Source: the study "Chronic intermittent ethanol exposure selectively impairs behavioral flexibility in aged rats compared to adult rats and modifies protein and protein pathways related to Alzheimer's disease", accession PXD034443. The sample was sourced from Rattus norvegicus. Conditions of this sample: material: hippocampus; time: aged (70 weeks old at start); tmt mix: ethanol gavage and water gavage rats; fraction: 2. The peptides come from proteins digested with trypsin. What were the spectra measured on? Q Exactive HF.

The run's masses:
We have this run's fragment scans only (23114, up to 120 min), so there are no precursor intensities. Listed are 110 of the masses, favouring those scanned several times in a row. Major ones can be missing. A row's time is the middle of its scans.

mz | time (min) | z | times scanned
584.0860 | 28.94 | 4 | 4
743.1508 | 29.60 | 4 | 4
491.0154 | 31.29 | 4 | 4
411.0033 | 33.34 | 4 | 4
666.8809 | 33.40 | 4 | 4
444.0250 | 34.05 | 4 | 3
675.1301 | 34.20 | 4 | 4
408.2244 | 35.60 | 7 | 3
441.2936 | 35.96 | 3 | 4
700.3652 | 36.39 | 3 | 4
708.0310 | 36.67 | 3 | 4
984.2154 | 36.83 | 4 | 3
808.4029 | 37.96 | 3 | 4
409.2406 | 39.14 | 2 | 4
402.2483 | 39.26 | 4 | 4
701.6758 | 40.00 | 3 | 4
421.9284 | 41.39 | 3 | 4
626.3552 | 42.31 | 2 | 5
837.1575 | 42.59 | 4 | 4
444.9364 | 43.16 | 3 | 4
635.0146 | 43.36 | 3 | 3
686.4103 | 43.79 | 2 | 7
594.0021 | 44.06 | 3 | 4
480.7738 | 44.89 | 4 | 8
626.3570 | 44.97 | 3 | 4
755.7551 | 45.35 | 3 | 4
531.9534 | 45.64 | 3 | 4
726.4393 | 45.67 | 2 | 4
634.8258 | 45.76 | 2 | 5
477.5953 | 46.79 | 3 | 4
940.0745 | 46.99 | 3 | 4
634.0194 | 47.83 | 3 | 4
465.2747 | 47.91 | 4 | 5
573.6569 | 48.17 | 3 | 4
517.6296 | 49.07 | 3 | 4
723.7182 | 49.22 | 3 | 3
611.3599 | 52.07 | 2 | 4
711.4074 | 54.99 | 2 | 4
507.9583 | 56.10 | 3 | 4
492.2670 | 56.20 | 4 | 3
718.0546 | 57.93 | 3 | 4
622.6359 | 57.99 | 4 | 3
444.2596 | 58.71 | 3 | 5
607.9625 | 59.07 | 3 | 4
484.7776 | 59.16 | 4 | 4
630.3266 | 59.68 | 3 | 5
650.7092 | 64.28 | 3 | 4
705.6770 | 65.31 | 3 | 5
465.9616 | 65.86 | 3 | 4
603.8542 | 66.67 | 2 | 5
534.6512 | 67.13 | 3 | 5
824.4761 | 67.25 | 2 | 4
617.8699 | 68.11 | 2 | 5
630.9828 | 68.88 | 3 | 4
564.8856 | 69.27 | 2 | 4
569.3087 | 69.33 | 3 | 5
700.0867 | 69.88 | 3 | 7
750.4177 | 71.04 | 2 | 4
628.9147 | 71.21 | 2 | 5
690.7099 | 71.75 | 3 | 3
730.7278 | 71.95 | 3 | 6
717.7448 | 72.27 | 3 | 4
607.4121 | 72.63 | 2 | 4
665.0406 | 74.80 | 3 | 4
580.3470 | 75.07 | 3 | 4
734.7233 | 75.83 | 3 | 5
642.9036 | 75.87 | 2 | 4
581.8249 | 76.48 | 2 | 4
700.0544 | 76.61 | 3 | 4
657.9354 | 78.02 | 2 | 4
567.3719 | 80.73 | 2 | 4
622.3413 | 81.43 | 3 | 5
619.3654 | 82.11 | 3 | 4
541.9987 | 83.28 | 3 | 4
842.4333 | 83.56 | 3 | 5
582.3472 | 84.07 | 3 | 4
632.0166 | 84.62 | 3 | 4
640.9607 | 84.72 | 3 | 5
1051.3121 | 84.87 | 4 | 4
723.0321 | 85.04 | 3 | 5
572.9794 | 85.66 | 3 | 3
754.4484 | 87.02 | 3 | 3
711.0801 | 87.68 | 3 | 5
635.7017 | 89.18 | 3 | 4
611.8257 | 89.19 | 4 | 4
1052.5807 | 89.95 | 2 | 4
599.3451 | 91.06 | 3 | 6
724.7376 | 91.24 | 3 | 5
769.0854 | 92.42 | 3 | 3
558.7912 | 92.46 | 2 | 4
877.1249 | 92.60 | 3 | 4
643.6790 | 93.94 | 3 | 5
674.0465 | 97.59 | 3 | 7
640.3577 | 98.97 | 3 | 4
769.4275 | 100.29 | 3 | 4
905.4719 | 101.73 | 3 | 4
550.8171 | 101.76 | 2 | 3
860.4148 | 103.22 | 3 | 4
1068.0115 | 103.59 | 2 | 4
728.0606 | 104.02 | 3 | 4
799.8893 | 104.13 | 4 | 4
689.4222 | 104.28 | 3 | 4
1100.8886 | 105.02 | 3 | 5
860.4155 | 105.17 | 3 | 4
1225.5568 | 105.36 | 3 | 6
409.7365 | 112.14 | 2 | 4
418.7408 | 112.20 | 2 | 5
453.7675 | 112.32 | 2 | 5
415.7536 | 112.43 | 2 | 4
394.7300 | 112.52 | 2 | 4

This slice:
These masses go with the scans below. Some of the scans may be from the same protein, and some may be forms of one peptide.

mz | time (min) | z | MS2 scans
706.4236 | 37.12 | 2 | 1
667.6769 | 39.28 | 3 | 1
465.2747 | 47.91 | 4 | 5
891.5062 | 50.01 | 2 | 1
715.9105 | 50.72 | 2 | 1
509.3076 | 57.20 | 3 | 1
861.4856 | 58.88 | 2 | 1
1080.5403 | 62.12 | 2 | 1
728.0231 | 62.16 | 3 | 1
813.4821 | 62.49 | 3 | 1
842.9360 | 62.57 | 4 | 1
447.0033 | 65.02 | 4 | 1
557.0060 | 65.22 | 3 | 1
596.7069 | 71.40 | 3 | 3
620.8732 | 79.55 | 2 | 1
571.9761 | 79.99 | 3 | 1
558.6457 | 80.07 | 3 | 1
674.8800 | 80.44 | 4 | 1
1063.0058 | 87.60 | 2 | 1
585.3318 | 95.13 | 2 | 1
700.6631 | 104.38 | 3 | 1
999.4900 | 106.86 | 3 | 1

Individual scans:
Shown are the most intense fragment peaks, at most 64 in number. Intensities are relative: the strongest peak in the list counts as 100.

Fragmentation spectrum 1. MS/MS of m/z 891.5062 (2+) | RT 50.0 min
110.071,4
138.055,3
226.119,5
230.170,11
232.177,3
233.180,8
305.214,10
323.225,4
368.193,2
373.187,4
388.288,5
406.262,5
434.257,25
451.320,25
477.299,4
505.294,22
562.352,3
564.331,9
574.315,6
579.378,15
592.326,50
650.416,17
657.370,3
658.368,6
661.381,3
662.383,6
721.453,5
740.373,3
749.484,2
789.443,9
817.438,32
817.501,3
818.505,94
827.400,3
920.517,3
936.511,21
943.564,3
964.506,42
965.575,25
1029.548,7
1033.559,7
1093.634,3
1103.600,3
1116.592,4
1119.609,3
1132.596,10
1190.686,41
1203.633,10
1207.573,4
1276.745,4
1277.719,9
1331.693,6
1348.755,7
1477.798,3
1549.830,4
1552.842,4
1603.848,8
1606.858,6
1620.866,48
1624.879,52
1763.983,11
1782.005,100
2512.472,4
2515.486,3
Candidate peptides:
1. (+304.21)-EASPQFPAAQK(+304.21): 0.99
Source protein: Protein tweety homolog 1 (Ttyh1, P0C5X8)
Fragment ions:
ion	m/z
int(PQ)	226.119
cleaved tag	305.214
int(PAAQ)	368.193
int(PQF)	373.187
a1	406.262
b1	434.257
y1	451.320
a2	477.299
b2	505.294
y2-17	562.352
a3	564.331
b3-18	574.315
y2	579.378
b3	592.326
y3	650.416
y4	721.453
a5	789.443
b5	817.438
y5	818.505
a6	936.511
b6	964.506
y6	965.575
y7	1093.634
b8	1132.596
y8	1190.686
b9	1203.633
y9	1277.719
b10	1331.693
y10	1348.755
precursor	1782.005

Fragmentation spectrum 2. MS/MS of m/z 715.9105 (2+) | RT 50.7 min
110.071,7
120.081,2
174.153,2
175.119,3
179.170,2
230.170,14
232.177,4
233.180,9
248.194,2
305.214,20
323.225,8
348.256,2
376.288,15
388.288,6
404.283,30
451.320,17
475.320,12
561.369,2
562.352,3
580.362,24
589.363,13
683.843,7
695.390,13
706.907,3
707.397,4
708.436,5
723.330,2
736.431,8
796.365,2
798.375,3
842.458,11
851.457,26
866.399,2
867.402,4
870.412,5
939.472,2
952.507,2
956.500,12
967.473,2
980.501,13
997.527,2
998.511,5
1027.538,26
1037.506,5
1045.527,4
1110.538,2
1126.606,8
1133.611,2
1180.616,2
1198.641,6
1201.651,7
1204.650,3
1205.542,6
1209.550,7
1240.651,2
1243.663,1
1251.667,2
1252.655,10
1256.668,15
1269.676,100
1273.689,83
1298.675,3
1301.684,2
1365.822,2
Candidate peptides:
1. (+304.21)-VANFDEK(+304.21): 0.99
Source protein: Rab GDP dissociation inhibitor beta (Gdi2, P50399)
Fragment ions:
ion	m/z
F immonium	120.081
cleaved tag	305.214
a1	376.288
b1	404.283
y1	451.320
b2	475.320
a3	561.369
y2-18	562.352
y2	580.362
b3	589.363
y3	695.390
precursor-18^2	706.907
precursor-17^2	707.397
a4	708.436
b4	736.431
y4	842.458
b5	851.457
y5-17	939.472
a6	952.507
y5	956.500
b6	980.501
y6	1027.538

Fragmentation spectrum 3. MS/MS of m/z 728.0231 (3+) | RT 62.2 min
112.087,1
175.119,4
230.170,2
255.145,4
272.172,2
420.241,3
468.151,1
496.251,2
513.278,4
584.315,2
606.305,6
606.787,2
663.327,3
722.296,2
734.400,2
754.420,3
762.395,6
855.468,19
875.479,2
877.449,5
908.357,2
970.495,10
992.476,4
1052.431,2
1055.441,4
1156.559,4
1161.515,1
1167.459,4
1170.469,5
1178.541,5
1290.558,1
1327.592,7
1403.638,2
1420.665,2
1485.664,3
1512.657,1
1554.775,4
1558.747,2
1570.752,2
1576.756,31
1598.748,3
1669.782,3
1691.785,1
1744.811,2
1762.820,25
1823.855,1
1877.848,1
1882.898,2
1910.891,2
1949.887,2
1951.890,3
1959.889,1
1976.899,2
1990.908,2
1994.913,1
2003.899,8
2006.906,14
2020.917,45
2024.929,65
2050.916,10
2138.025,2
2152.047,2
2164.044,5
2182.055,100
Candidate peptides:
1. (+304.21)-DADGVLEADDTGIAPGSPR with a sodium ion in place of a proton (+21.982 Da) (unlocalised): 0.90
Source protein: Receptor-type tyrosine-protein phosphatase zeta (Ptprz1, Q62656)
Fragment ions:
ion	m/z
R-17 immonium	112.087
y1	175.119
y2-17	255.145
y2	272.172
b1	420.241
y5-17	496.251
y5	513.278
y6	584.315
b3	606.305
b4	663.327
a5	734.400
y8	754.420
b5	762.395
y9	855.468
b6	875.479
y10	970.495
y12-17	1161.515
y12	1178.541
y13-17	1290.558
b10	1327.592
y14-17	1403.638
y14	1420.665
b12	1485.664
y16-18	1558.747
a13	1570.752
y16	1576.756
b13	1598.748
b14	1669.782
y17	1691.785
y18-18	1744.811
y18	1762.820
b16	1823.855
a17	1882.898
b17	1910.891
precursor	2182.055

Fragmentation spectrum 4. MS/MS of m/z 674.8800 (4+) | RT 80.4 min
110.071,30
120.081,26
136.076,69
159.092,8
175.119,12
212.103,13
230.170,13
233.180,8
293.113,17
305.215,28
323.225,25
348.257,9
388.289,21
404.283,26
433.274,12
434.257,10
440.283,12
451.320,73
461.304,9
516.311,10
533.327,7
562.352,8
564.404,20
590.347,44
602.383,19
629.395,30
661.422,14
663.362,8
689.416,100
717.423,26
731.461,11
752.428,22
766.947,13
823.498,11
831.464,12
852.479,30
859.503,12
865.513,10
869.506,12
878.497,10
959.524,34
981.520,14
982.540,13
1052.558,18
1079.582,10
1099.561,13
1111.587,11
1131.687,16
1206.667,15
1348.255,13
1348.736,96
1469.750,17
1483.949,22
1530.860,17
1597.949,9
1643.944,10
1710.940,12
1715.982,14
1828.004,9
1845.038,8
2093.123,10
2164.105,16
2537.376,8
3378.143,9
Candidate peptides:
1. (+304.21)-EVGVYEALK(+304.21)DDSW(+31.99)LK(+304.21): 0.90
Source protein: Malate dehydrogenase, cytoplasmic (Mdh1, O88989)
Fragment ions:
ion	m/z
Y immonium	136.076
W immonium	159.092
cleaved tag	305.215
b1	434.257
y1	451.320
b2	533.327
a3	562.352
y2	564.404
b3	590.347
a4	661.422
int(K(+304.21)DD)	663.362
b4	689.416
b5	852.479
y4	869.506
b6	981.520
b7	1052.558
y6	1099.561
b9	1597.949
y9	1715.982
b11	1828.004
y10	1845.038

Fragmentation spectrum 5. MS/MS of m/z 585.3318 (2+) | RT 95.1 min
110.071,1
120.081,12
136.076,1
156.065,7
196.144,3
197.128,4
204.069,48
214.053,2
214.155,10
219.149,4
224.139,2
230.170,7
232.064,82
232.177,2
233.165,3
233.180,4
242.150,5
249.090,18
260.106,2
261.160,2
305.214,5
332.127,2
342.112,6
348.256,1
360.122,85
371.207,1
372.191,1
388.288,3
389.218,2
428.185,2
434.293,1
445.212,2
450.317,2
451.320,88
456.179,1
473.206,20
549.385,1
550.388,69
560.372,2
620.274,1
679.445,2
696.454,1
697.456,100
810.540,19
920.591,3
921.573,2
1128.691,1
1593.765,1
Candidate peptides: unidentified

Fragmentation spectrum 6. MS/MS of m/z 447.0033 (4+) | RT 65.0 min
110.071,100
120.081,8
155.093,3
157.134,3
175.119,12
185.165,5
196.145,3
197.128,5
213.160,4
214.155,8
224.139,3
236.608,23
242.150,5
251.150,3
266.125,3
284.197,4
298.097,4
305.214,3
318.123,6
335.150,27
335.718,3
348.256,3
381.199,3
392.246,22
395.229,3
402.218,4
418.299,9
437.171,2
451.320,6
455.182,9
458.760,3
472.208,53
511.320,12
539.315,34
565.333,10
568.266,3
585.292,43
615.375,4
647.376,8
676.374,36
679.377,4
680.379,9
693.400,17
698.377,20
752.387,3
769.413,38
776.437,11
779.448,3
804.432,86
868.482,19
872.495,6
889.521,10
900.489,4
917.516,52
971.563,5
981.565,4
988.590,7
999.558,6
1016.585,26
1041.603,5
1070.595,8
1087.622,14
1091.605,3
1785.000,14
Candidate peptides:
1. (+304.21)-SFHQLVALLHC(+57.02)R: 0.99
Source protein: Protein tweety homolog 1 (Ttyh1, P0C5X8)
Fragment ions:
ion	m/z
H immonium	110.071
F immonium	120.081
y1	175.119
int(LV-28)	185.165
int(LV)	213.160
int(QL-28)	214.155
y3^2	236.608
int(QL)	242.150
int(LH)	251.150
int(HQ)	266.125
int(LVA)	284.197
int(HC(+57.02))	298.097
cleaved tag	305.214
y2-17	318.123
y2	335.150
b1	392.246
y3-17	455.182
y3	472.208
a2	511.320
b2	539.315
y4-17	568.266
y4	585.292
b3	676.374
y5	698.377
y6-17	752.387
y6	769.413
a4	776.437
b4	804.432
y7	868.482
a5	889.521
b5-17	900.489
b5	917.516
y8	981.565
a6	988.590
b6-17	999.558
b6	1016.585
b7-17	1070.595
b7	1087.622
precursor	1785.000

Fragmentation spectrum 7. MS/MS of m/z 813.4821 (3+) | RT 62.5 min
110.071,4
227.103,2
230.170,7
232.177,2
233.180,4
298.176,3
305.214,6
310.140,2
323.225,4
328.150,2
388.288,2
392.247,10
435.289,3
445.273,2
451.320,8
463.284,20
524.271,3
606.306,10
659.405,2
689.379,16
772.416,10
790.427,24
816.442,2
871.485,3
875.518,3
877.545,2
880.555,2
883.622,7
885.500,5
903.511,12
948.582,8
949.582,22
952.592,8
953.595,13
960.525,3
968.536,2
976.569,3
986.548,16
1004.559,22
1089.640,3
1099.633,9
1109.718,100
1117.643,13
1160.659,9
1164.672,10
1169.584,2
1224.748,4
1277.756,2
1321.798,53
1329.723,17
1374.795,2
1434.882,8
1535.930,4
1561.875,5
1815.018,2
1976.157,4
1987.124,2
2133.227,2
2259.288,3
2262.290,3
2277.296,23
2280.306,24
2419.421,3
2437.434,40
Candidate peptides:
1. (+304.21)-SAPETLTLPDPEK(+304.21)K(+304.21): 0.99
Source protein: Phosphatidylinositol transfer protein, cytoplasmic 1 (Pitpnc1, A0A8I6A182)
Fragment ions:
ion	m/z
int(PE)	227.103
cleaved tag	305.214
int(PDP)	310.140
int(PET)	328.150
b1	392.247
a2	435.289
b2-18	445.273
y1	451.320
b2	463.284
int(PEK(+304.21))	659.405
b4	689.379
b5-18	772.416
b5	790.427
int(PDPEK(+304.21))	871.485
a6	875.518
y2	883.622
b6-18	885.500
b6	903.511
a7	976.569
b7-18	986.548
b7	1004.559
b8-18	1099.633
y4	1109.718
b8	1117.643
y5	1224.748
y6	1321.798
b10	1329.723
y7	1434.882
y8	1535.930
y12	1976.157

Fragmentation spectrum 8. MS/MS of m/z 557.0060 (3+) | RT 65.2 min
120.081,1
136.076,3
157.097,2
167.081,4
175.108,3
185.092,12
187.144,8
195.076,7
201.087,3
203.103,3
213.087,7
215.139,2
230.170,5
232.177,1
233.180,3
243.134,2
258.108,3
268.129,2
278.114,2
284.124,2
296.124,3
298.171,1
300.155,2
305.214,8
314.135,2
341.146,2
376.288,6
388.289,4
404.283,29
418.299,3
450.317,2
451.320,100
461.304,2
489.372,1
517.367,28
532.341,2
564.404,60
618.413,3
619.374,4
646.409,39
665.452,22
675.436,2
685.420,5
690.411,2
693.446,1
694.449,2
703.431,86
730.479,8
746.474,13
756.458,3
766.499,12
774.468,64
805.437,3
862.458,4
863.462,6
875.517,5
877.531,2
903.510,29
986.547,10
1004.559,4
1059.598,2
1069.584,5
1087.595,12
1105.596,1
Candidate peptides:
1. (+304.21)-VLEGAETTLK(+304.21): 0.99
Source protein: Haloacid dehalogenase-like hydrolase domain-containing protein 3 (Hdhd3, A6J7V3)
Fragment ions:
ion	m/z
int(TT-28)	175.108
int(TT-18)	185.092
int(TL-28)	187.144
int(AE)	201.087
int(TT)	203.103
int(TL)	215.139
int(LE)	243.134
int(EGA)	258.108
int(LEG)	300.155
cleaved tag	305.214
a1	376.288
b1	404.283
y1	451.320
a2	489.372
b2	517.367
y2	564.404
a3	618.413
b3	646.409
y3	665.452
a4	675.436
b4-18	685.420
b4	703.431
a5	746.474
b5-18	756.458
y4	766.499
b5	774.468
a6	875.517
y5-18	877.531
b6	903.510
b7-18	986.547
b7	1004.559
b8-18	1087.595
b8	1105.596

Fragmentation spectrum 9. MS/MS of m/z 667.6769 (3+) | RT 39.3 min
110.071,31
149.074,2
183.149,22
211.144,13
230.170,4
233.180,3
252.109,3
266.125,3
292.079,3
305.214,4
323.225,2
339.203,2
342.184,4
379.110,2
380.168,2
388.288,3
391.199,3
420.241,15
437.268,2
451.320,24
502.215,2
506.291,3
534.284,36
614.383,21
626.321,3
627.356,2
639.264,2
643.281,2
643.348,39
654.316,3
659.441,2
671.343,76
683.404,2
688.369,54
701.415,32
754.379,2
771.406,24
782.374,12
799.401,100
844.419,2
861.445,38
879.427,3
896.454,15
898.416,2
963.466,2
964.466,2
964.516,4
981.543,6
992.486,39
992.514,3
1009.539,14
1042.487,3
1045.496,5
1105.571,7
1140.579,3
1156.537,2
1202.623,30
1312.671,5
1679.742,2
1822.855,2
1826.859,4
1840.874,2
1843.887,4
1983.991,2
Candidate peptides:
1. (+304.21)-DNHQPIMC(+57.02)SYK(+304.21): 0.99
Source protein: Phosphatidylinositol transfer protein, cytoplasmic 1 (Pitpnc1, A0A8I6A182)
Fragment ions:
ion	m/z
H immonium	110.071
int(PI-28)	183.149
int(PI)	211.144
int(NH)	252.109
int(HQ)	266.125
int(MC(+57.02))	292.079
cleaved tag	305.214
int(QPI)	339.203
int(PIM)	342.184
int(MC(+57.02)S)	379.110
int(NHQ)	380.168
b4-18^2	391.199
b1	420.241
y1	451.320
int(PIMC(+57.02))	502.215
a2	506.291
b2	534.284
y2	614.383
a3	643.348
b3-17	654.316
b3	671.343
y3-18	683.404
y3	701.415
a4	771.406
b4-17	782.374
b4	799.401
y4-17	844.419
y4	861.445
b5-17	879.427
b5	896.454
a6	981.543
y5	992.486
b6-17	992.514
b6	1009.539
y6	1105.571
b7	1140.579
y7	1202.623
y8-18	1312.671

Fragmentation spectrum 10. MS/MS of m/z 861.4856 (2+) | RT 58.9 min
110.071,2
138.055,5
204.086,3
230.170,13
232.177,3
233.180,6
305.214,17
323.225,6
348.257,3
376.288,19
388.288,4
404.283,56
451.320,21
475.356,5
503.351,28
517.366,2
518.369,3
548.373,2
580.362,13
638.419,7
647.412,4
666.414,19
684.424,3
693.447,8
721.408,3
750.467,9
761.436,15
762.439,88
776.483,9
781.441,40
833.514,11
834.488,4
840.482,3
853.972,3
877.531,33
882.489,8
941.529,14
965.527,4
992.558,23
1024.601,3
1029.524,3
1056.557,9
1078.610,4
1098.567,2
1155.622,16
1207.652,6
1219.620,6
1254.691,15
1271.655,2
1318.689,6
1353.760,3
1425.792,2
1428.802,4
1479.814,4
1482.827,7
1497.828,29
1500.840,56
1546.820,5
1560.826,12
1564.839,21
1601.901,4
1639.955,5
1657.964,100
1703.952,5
Candidate peptides:
1. (+304.21)-VVYDTM(+15.99)IEK(+304.21): 0.99
Source protein: Receptor-type tyrosine-protein phosphatase zeta (Ptprz1, Q62656)
Fragment ions:
ion	m/z
cleaved tag	305.214
a1	376.288
b1	404.283
y1	451.320
a2	475.356
b2	503.351
y2	580.362
a3	638.419
b3	666.414
y3	693.447
y4-64	776.483
b4	781.441
y4	840.482
y5-64	877.531
b5	882.489
y5	941.529
b6-64	965.527
y6-64	992.558
b6	1029.524
y6	1056.557
b7-64	1078.610
y7-64	1155.622
b8-64	1207.652
y7	1219.620
y8-64	1254.691
b8	1271.655
y8	1318.689

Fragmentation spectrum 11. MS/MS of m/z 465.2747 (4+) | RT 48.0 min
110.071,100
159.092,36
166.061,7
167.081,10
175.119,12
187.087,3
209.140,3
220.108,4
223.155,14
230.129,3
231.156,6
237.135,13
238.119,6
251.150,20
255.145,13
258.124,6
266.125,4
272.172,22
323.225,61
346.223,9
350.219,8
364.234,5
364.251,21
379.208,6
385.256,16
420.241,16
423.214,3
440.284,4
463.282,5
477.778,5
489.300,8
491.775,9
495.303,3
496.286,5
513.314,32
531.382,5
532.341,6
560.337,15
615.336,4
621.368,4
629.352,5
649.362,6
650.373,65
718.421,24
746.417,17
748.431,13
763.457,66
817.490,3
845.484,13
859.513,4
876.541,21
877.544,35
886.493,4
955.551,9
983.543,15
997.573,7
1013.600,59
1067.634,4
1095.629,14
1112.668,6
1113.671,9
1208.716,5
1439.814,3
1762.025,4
Candidate peptides:
1. (+304.21)-PSAWVHLLHQLPR: 0.99
Source protein: Protein tweety homolog 1 (Ttyh1, P0C5X8)
Fragment ions:
ion	m/z
H immonium	110.071
W immonium	159.092
y1	175.119
int(VH-28)	209.140
int(HL-28)	223.155
int(AW-28)	230.129
int(VH)	237.135
int(HL)	251.150
y2-17	255.145
int(AW)	258.124
int(HQ)	266.125
y2	272.172
int(VHL)	350.219
int(HLL)	364.234
int(LHQ)	379.208
y3	385.256
int(WVH)	423.214
b2	489.300
b6^2	491.775
y4-18	495.303
y4-17	496.286
y4	513.314
a3	532.341
b3	560.337
y5	650.373
a4	718.421
b4	746.417
y6	763.457
a5	817.490
b5	845.484
y7-17	859.513
y7	876.541
y8	1013.600
a7	1067.634
b7	1095.629
y9	1112.668
b8	1208.716

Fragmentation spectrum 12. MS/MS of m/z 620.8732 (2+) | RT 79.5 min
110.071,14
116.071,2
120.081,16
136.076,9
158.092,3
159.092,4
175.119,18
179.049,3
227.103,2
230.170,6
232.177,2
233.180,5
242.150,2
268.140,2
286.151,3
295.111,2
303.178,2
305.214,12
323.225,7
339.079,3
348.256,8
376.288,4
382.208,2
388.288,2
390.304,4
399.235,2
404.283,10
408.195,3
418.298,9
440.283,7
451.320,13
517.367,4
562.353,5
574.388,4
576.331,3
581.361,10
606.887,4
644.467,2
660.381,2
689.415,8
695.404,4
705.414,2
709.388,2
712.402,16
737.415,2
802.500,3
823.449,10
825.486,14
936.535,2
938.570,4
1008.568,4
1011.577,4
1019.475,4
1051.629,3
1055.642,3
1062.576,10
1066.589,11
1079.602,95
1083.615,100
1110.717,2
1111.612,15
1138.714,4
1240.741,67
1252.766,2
Candidate peptides:
1. (+304.21)-IYMLLQR: 0.99
Source protein: Nucleoporin NUP188 (Nup188, F1LRC6)
Fragment ions:
ion	m/z
Y immonium	136.076
y1-17	158.092
y1	175.119
y2-17	286.151
y2	303.178
cleaved tag	305.214
a1	390.304
y3-17	399.235
b1	418.298
b2	581.361
y5	660.381
b3	712.402
y6	823.449
b4	825.486
b5	938.570
precursor	1240.741

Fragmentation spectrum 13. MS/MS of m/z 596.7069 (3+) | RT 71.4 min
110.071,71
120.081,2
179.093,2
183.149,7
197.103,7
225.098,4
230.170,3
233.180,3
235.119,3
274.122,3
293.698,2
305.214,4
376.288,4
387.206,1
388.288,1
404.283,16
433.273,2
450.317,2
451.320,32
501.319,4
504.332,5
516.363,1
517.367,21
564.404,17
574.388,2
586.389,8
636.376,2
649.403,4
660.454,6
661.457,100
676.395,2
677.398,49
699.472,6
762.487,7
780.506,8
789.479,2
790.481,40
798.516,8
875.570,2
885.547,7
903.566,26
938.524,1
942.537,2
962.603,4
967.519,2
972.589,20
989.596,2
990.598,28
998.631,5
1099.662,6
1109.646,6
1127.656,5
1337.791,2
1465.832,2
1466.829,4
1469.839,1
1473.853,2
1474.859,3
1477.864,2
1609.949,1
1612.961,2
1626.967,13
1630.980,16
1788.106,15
Candidate peptides:
1. (+304.21)-VIC(+57.02)ILSHPIK(+304.21): 0.99
Source protein: Rab GDP dissociation inhibitor beta (Gdi2, P50399)
Fragment ions:
ion	m/z
H immonium	110.071
int(SH-28)	197.103
int(SH)	225.098
int(HP)	235.119
int(IC(+57.02))	274.122
cleaved tag	305.214
a1	376.288
int(IC(+57.02)I)	387.206
b1	404.283
y1	451.320
b2	517.367
y2	564.404
y8^2	636.376
a3	649.403
y3	661.457
b3	677.398
a4	762.487
y4-18	780.506
b4	790.481
y4	798.516
a5	875.570
y5	885.547
b5	903.566
a6	962.603
b6-18	972.589
b6	990.598
y6	998.631
a7	1099.662
b7-18	1109.646
b7	1127.656
b9	1337.791
precursor	1788.106

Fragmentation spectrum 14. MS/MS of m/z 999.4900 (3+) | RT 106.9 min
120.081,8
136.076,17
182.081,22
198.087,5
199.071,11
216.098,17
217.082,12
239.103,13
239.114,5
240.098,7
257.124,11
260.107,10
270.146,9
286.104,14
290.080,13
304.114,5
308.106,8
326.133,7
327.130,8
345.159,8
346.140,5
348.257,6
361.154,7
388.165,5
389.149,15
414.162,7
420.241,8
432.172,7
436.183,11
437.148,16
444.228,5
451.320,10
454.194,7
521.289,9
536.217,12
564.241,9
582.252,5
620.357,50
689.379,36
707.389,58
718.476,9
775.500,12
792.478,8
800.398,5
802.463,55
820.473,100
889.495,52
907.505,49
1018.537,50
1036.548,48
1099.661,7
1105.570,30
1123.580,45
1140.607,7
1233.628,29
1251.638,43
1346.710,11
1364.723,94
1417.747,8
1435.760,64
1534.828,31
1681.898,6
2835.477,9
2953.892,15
Candidate peptides:
1. (+304.21)-DTVSISESQLAVFC(+57.02)EVLTMQQSGY: 0.99
Source protein: Receptor-type tyrosine-protein phosphatase zeta (Ptprz1, Q62656)
Fragment ions:
ion	m/z
F immonium	120.081
Y immonium	136.076
y1	182.081
int(SQ-18)	198.087
int(SE-18)	199.071
int(SQ)	216.098
int(SE)	217.082
y2	239.103
int(QQ)	257.124
int(MQ)	260.107
int(SES-18)	286.104
int(C(+57.02)E)	290.080
int(SES)	304.114
int(FC(+57.02))	308.106
y3	326.133
int(TMQ)	361.154
int(MQQ)	388.165
int(C(+57.02)EV)	389.149
b1	420.241
int(SESQ)	432.172
y4-18	436.183
int(FC(+57.02)E)	437.148
y4	454.194
b2	521.289
int(VFC(+57.02)E)	536.217
y5-18	564.241
y5	582.252
b3	620.357
b4-18	689.379
b4	707.389
a5	792.478
b5-18	802.463
b5	820.473
b6-18	889.495
b6	907.505
b7-18	1018.537
b7	1036.548
b8-18	1105.570
b8	1123.580
b9-18	1233.628
b9	1251.638
b10-18	1346.710
b10	1364.723
b11-18	1417.747
b11	1435.760
b12	1534.828
b13	1681.898

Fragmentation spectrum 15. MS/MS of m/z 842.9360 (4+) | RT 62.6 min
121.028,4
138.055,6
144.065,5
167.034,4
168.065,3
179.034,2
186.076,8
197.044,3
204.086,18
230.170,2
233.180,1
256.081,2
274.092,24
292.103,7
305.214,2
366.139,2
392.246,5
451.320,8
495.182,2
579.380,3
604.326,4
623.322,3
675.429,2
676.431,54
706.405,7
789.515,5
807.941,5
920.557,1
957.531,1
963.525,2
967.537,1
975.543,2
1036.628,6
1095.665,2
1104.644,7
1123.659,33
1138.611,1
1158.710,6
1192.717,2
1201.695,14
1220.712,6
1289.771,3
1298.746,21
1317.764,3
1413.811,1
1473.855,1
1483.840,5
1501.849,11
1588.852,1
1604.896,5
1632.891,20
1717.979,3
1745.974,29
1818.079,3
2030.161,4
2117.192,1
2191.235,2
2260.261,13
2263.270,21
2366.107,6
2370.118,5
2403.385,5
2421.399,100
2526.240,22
Candidate peptides:
1. (+304.21)-SPDK(+304.21)SPPPSMLPQK(+304.21) with O-linked sugar of composition HexNAc1Hex1NeuAc2 (+947.323 Da); the site is not settled: 0.90
Source protein: Receptor-type tyrosine-protein phosphatase zeta (Ptprz1, Q62656)
Fragment ions:
ion	m/z
oxonium HexNAc fragment	138.055
oxonium HexNAc fragment	144.065
oxonium HexNAc-2H2O	168.065
oxonium HexNAc-H2O	186.076
oxonium HexNAc	204.086
oxonium NeuAc-H2O	274.092
oxonium NeuAc	292.103
cleaved tag	305.214
oxonium HexHexNAc	366.139
b1	392.246
y1	451.320
y2	579.380
b3	604.326
int(PPPSML)	623.322
y3	676.431
y4	789.515
b10-18^2	807.941
y5	920.557
b4	1036.628
a5	1095.665
y7	1104.644
b5	1123.659
a6	1192.717
y8	1201.695
b6	1220.712
a7	1289.771
y9	1298.746
b7	1317.764
a9	1473.855
b9-18	1483.840
b9	1501.849
a10	1604.896
b10	1632.891
a11	1717.979
b11	1745.974
y11	1818.079
y13	2030.161
Y0	2421.399

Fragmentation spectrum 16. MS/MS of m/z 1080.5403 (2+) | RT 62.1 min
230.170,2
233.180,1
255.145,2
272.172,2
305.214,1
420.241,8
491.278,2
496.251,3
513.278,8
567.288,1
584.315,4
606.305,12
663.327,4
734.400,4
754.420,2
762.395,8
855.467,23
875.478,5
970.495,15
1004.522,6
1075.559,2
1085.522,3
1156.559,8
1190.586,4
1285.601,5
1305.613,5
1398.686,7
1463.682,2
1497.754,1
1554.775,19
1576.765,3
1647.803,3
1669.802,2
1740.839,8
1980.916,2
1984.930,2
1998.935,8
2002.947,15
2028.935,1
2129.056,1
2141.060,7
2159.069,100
Relative to scan 3, the neutral mass is about 21.98 Da lighter. The peaks in common include that scan's b5, b6, y2, y5, y6, y8, y9 and y10. Shifted by that mass: that scan's b10 to 1305.613, b12 to 1463.682, b13 to 1576.765, b14 to 1647.803, y12 to 1156.559.
Candidate peptides:
1. (+304.21)-DADGVLEADDTGIAPGSPR: 0.99
Source protein: Receptor-type tyrosine-protein phosphatase zeta (Ptprz1, Q62656)
Fragment ions:
ion	m/z
y2-17	255.145
y2	272.172
cleaved tag	305.214
b1	420.241
b2	491.278
y5-17	496.251
y5	513.278
y6-17	567.288
y6	584.315
b3	606.305
b4	663.327
a5	734.400
y8	754.420
b5	762.395
y9	855.467
b6	875.478
y10	970.495
b7	1004.522
b8	1075.559
y11	1085.522
y12	1156.559
b9	1190.586
y13	1285.601
b10	1305.613
y14	1398.686
b12	1463.682
y15	1497.754
y16	1554.775
b13	1576.765
b14	1647.803
y17	1669.802
y18	1740.839

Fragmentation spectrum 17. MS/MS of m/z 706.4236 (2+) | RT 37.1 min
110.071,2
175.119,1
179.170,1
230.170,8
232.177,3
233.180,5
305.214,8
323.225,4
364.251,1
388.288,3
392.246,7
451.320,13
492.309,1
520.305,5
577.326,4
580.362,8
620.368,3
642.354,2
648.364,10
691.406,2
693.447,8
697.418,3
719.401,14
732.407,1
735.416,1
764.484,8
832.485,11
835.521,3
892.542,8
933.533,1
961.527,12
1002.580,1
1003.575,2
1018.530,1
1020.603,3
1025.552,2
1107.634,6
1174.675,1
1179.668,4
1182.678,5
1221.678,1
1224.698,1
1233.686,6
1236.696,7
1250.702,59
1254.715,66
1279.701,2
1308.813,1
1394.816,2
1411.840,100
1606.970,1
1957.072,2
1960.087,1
Candidate peptides:
1. (+304.21)-SQGAALEK(+304.21): 0.99
Source protein: Malate dehydrogenase, cytoplasmic (Mdh1, O88989)
Fragment ions:
ion	m/z
cleaved tag	305.214
a1	364.251
b1	392.246
y1	451.320
a2	492.309
b2	520.305
b3	577.326
y2	580.362
a4	620.368
b4	648.364
a5	691.406
y3	693.447
precursor-18^2	697.418
b5	719.401
y4	764.484
b6	832.485
y5	835.521
y6	892.542
a7	933.533
b7	961.527
y7-17	1003.575
y7	1020.603
precursor	1411.840

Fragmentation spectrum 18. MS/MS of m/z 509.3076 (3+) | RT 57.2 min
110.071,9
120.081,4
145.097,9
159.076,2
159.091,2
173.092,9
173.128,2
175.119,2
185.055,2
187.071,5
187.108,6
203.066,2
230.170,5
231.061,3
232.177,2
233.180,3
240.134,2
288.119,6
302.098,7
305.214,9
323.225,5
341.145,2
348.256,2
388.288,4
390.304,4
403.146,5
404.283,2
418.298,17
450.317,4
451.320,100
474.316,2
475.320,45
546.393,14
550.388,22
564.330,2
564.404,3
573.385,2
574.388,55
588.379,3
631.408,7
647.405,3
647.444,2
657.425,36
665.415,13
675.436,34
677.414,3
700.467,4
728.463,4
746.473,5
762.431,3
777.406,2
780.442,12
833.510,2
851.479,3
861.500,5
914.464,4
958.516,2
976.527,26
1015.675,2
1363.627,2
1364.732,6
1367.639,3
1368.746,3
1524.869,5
Candidate peptides:
1. (+304.21)-LGVTADDVK(+304.21): 0.99
Source protein: Malate dehydrogenase, cytoplasmic (Mdh1, O88989)
Fragment ions:
ion	m/z
int(TA-28)	145.097
int(AD-28)	159.076
int(TA)	173.092
int(AD)	187.071
int(DD-28)	203.066
int(DD)	231.061
int(TAD)	288.119
int(ADD)	302.098
cleaved tag	305.214
a1	390.304
int(TADD)	403.146
b1	418.298
y1	451.320
b2	475.320
a3	546.393
y2	550.388
b3	574.388
y3-18	647.405
a4	647.444
b4-18	657.425
y3	665.415
b4	675.436
b5-18	728.463
b5	746.473
y4-18	762.431
y4	780.442
a6	833.510
y5	851.479
b6	861.500
b7-18	958.516
b7	976.527

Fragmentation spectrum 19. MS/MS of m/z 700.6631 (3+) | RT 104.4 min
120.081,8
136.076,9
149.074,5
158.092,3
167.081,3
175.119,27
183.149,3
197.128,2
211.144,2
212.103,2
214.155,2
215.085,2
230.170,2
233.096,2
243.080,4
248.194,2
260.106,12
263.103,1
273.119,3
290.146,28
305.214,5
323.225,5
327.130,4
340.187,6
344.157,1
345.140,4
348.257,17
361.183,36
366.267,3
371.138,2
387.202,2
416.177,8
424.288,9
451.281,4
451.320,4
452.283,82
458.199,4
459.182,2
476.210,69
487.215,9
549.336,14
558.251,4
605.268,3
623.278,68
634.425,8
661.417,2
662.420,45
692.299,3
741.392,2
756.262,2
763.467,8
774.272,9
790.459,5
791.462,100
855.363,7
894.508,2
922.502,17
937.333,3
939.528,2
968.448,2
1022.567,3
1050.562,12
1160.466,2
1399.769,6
Candidate peptides:
1. (+304.21)-FPLEMQIYC(+47.98)FDADR: 0.90
Source protein: Receptor-type tyrosine-protein phosphatase zeta (Ptprz1, Q62656)
Fragment ions:
ion	m/z
F immonium	120.081
Y immonium	136.076
y1-17	158.092
y1	175.119
int(PL-28)	183.149
int(PL)	211.144
int(MQ)	260.106
int(FD)	263.103
y2-17	273.119
y2	290.146
cleaved tag	305.214
int(PLE)	340.187
y3-17	344.157
y3	361.183
a1	424.288
b1	452.283
y4-18	458.199
y4-17	459.182
y4	476.210
b2	549.336
y5-18	605.268
y5	623.278
a3	634.425
b3	662.420
y6-18	756.262
a4	763.467
y6	774.272
b4	791.462
a5	894.508
b5	922.502
y7	937.333
a6	1022.567
b6	1050.562
y9-18	1160.466

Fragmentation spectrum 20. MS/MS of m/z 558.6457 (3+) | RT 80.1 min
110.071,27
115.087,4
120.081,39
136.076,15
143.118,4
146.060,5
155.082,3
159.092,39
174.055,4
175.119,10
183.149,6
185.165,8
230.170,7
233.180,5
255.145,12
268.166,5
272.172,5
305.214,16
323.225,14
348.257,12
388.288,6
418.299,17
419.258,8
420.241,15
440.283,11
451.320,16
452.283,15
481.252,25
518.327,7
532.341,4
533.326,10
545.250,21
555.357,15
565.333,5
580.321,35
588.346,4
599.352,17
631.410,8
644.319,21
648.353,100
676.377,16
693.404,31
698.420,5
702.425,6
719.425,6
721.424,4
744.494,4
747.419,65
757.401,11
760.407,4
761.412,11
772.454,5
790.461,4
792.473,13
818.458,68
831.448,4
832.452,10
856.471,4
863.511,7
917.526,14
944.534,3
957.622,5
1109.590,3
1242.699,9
Candidate peptides:
1. (+304.21)-DLDVAVLVGS(-18.01)M(+15.99)PR: 0.90
Source protein: Malate dehydrogenase, cytoplasmic (Mdh1, O88989)
Fragment ions:
ion	m/z
y1	175.119
y2-17	255.145
y2	272.172
cleaved tag	305.214
b1	420.241
y5-64	481.252
b2	533.326
y5	545.250
y6-64	580.321
y6	644.319
b3	648.353
y7-64	693.404
a4	719.425
b4	747.419
y7	757.401
a5	790.461
y8-64	792.473
b5	818.458
y8	856.471
y9-64	863.511
b6	917.526

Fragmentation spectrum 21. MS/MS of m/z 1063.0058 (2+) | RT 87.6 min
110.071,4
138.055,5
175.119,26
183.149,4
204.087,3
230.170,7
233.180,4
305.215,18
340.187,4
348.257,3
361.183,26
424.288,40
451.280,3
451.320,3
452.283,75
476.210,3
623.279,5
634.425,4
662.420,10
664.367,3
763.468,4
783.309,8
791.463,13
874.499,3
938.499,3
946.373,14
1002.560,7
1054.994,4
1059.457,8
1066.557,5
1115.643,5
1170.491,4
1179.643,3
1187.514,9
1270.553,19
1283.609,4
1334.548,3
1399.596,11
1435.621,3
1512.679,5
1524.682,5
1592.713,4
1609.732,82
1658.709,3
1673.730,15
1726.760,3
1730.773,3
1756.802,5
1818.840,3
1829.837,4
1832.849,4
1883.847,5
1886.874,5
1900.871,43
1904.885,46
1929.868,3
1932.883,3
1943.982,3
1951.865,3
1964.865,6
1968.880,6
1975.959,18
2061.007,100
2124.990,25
Relative to scan 19, this peptide measures about 25.03 Da heavier. Shared peaks include scan 19's b1, b3, b4, y1, y3, y4 and y5.
Candidate peptides:
1. (+304.21)-FPLEM(+15.99)QIYC(+57.02)FDADR: 0.99
Source protein: Receptor-type tyrosine-protein phosphatase zeta (Ptprz1, Q62656)
Fragment ions:
ion	m/z
y1	175.119
cleaved tag	305.215
int(PLE)	340.187
y3	361.183
a1	424.288
b1	452.283
y4	476.210
y5	623.279
a3	634.425
b3	662.420
a4	763.468
y6	783.309
b4	791.463
b5-64	874.499
b5	938.499
y7	946.373
b6-64	1002.560
y8	1059.457
b6	1066.557
b7-64	1115.643
y9-17	1170.491
b7	1179.643
y9	1187.514
y10-64	1270.553
y10	1334.548
y11-64	1399.596
y12-64	1512.679
y13-64	1609.732
y13	1673.730
b12-17	1818.840
b13-18	1932.883

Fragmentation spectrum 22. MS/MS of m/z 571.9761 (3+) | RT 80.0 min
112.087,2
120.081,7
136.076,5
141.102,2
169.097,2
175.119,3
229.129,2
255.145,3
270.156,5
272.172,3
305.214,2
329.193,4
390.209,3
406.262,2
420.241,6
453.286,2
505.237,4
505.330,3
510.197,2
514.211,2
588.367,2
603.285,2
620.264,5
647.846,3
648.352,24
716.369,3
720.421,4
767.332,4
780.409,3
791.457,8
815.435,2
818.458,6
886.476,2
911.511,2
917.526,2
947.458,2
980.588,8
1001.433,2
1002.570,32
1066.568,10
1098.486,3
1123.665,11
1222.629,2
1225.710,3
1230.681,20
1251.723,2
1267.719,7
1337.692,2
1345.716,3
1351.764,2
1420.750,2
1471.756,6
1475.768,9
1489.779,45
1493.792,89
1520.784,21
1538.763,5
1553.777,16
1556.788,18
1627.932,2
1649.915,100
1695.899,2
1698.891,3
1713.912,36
Candidate peptides: not identified

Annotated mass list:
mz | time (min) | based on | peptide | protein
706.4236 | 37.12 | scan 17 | (+304.21)-SQGAALEK(+304.21) | Mdh1
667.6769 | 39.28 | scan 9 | (+304.21)-DNHQPIMC(+57.02)SYK(+304.21) | Pitpnc1
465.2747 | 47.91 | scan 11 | (+304.21)-PSAWVHLLHQLPR | Ttyh1
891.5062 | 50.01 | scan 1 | (+304.21)-EASPQFPAAQK(+304.21) | Ttyh1
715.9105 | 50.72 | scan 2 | (+304.21)-VANFDEK(+304.21) | Gdi2
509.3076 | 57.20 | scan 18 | (+304.21)-LGVTADDVK(+304.21) | Mdh1
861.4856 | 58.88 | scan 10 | (+304.21)-VVYDTM(+15.99)IEK(+304.21) | Ptprz1
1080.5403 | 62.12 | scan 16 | (+304.21)-DADGVLEADDTGIAPGSPR | Ptprz1
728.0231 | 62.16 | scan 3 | (+304.21)-DADGVLEADDTGIAPGSPR and a sodium ion in place of a proton (+21.982 Da), position not fixed by the fragments | Ptprz1
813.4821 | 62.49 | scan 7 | (+304.21)-SAPETLTLPDPEK(+304.21)K(+304.21) | Pitpnc1
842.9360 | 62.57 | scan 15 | (+304.21)-SPDK(+304.21)SPPPSMLPQK(+304.21) plus O-linked sugar of composition HexNAc1Hex1NeuAc2 (+947.323 Da), site not determined | Ptprz1
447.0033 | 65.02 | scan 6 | (+304.21)-SFHQLVALLHC(+57.02)R | Ttyh1
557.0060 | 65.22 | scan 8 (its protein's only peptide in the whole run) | (+304.21)-VLEGAETTLK(+304.21) | Hdhd3 (rests on one peptide)
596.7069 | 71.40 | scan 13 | (+304.21)-VIC(+57.02)ILSHPIK(+304.21) | Gdi2
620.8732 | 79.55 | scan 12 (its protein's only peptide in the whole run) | (+304.21)-IYMLLQR | Nup188 (rests on one peptide)
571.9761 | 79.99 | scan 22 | unlabelled | -
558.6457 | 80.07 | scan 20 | (+304.21)-DLDVAVLVGS(-18.01)M(+15.99)PR | Mdh1
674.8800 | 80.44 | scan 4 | (+304.21)-EVGVYEALK(+304.21)DDSW(+31.99)LK(+304.21) | Mdh1
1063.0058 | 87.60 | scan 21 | (+304.21)-FPLEM(+15.99)QIYC(+57.02)FDADR | Ptprz1
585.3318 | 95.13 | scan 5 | unlabelled | -
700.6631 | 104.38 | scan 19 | (+304.21)-FPLEMQIYC(+47.98)FDADR | Ptprz1
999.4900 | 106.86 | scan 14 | (+304.21)-DTVSISESQLAVFC(+57.02)EVLTMQQSGY | Ptprz1

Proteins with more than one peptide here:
- Scans 1, 6 and 11: 3 peptides of Protein tweety homolog 1 (Ttyh1, P0C5X8). These scans cover residues 9-21, 335-345 and 360-371 of its 450 residues.
- Scans 2 and 13: 2 peptides of Rab GDP dissociation inhibitor beta (Gdi2, P50399). These scans cover residues 147-153 and 300-309 of its 445 residues.
- Scans 3, 10, 14, 15, 16, 19 and 21: 5 peptides of Receptor-type tyrosine-protein phosphatase zeta (Ptprz1, Q62656). These scans cover residues 149-162, 251-274, 337-345, 1502-1515 and 1578-1596 of its 2316 residues.
- Scans 4, 17, 18 and 20: 4 peptides of Malate dehydrogenase, cytoplasmic (Mdh1, O88989). These scans cover residues 80-92, 111-118, 171-179 and 206-220 of its 334 residues.
- Scans 7 and 9: 2 peptides of Phosphatidylinositol transfer protein, cytoplasmic 1 (Pitpnc1, A0A8I6A182). These scans cover residues 175-185 and 299-312 of its 332 residues.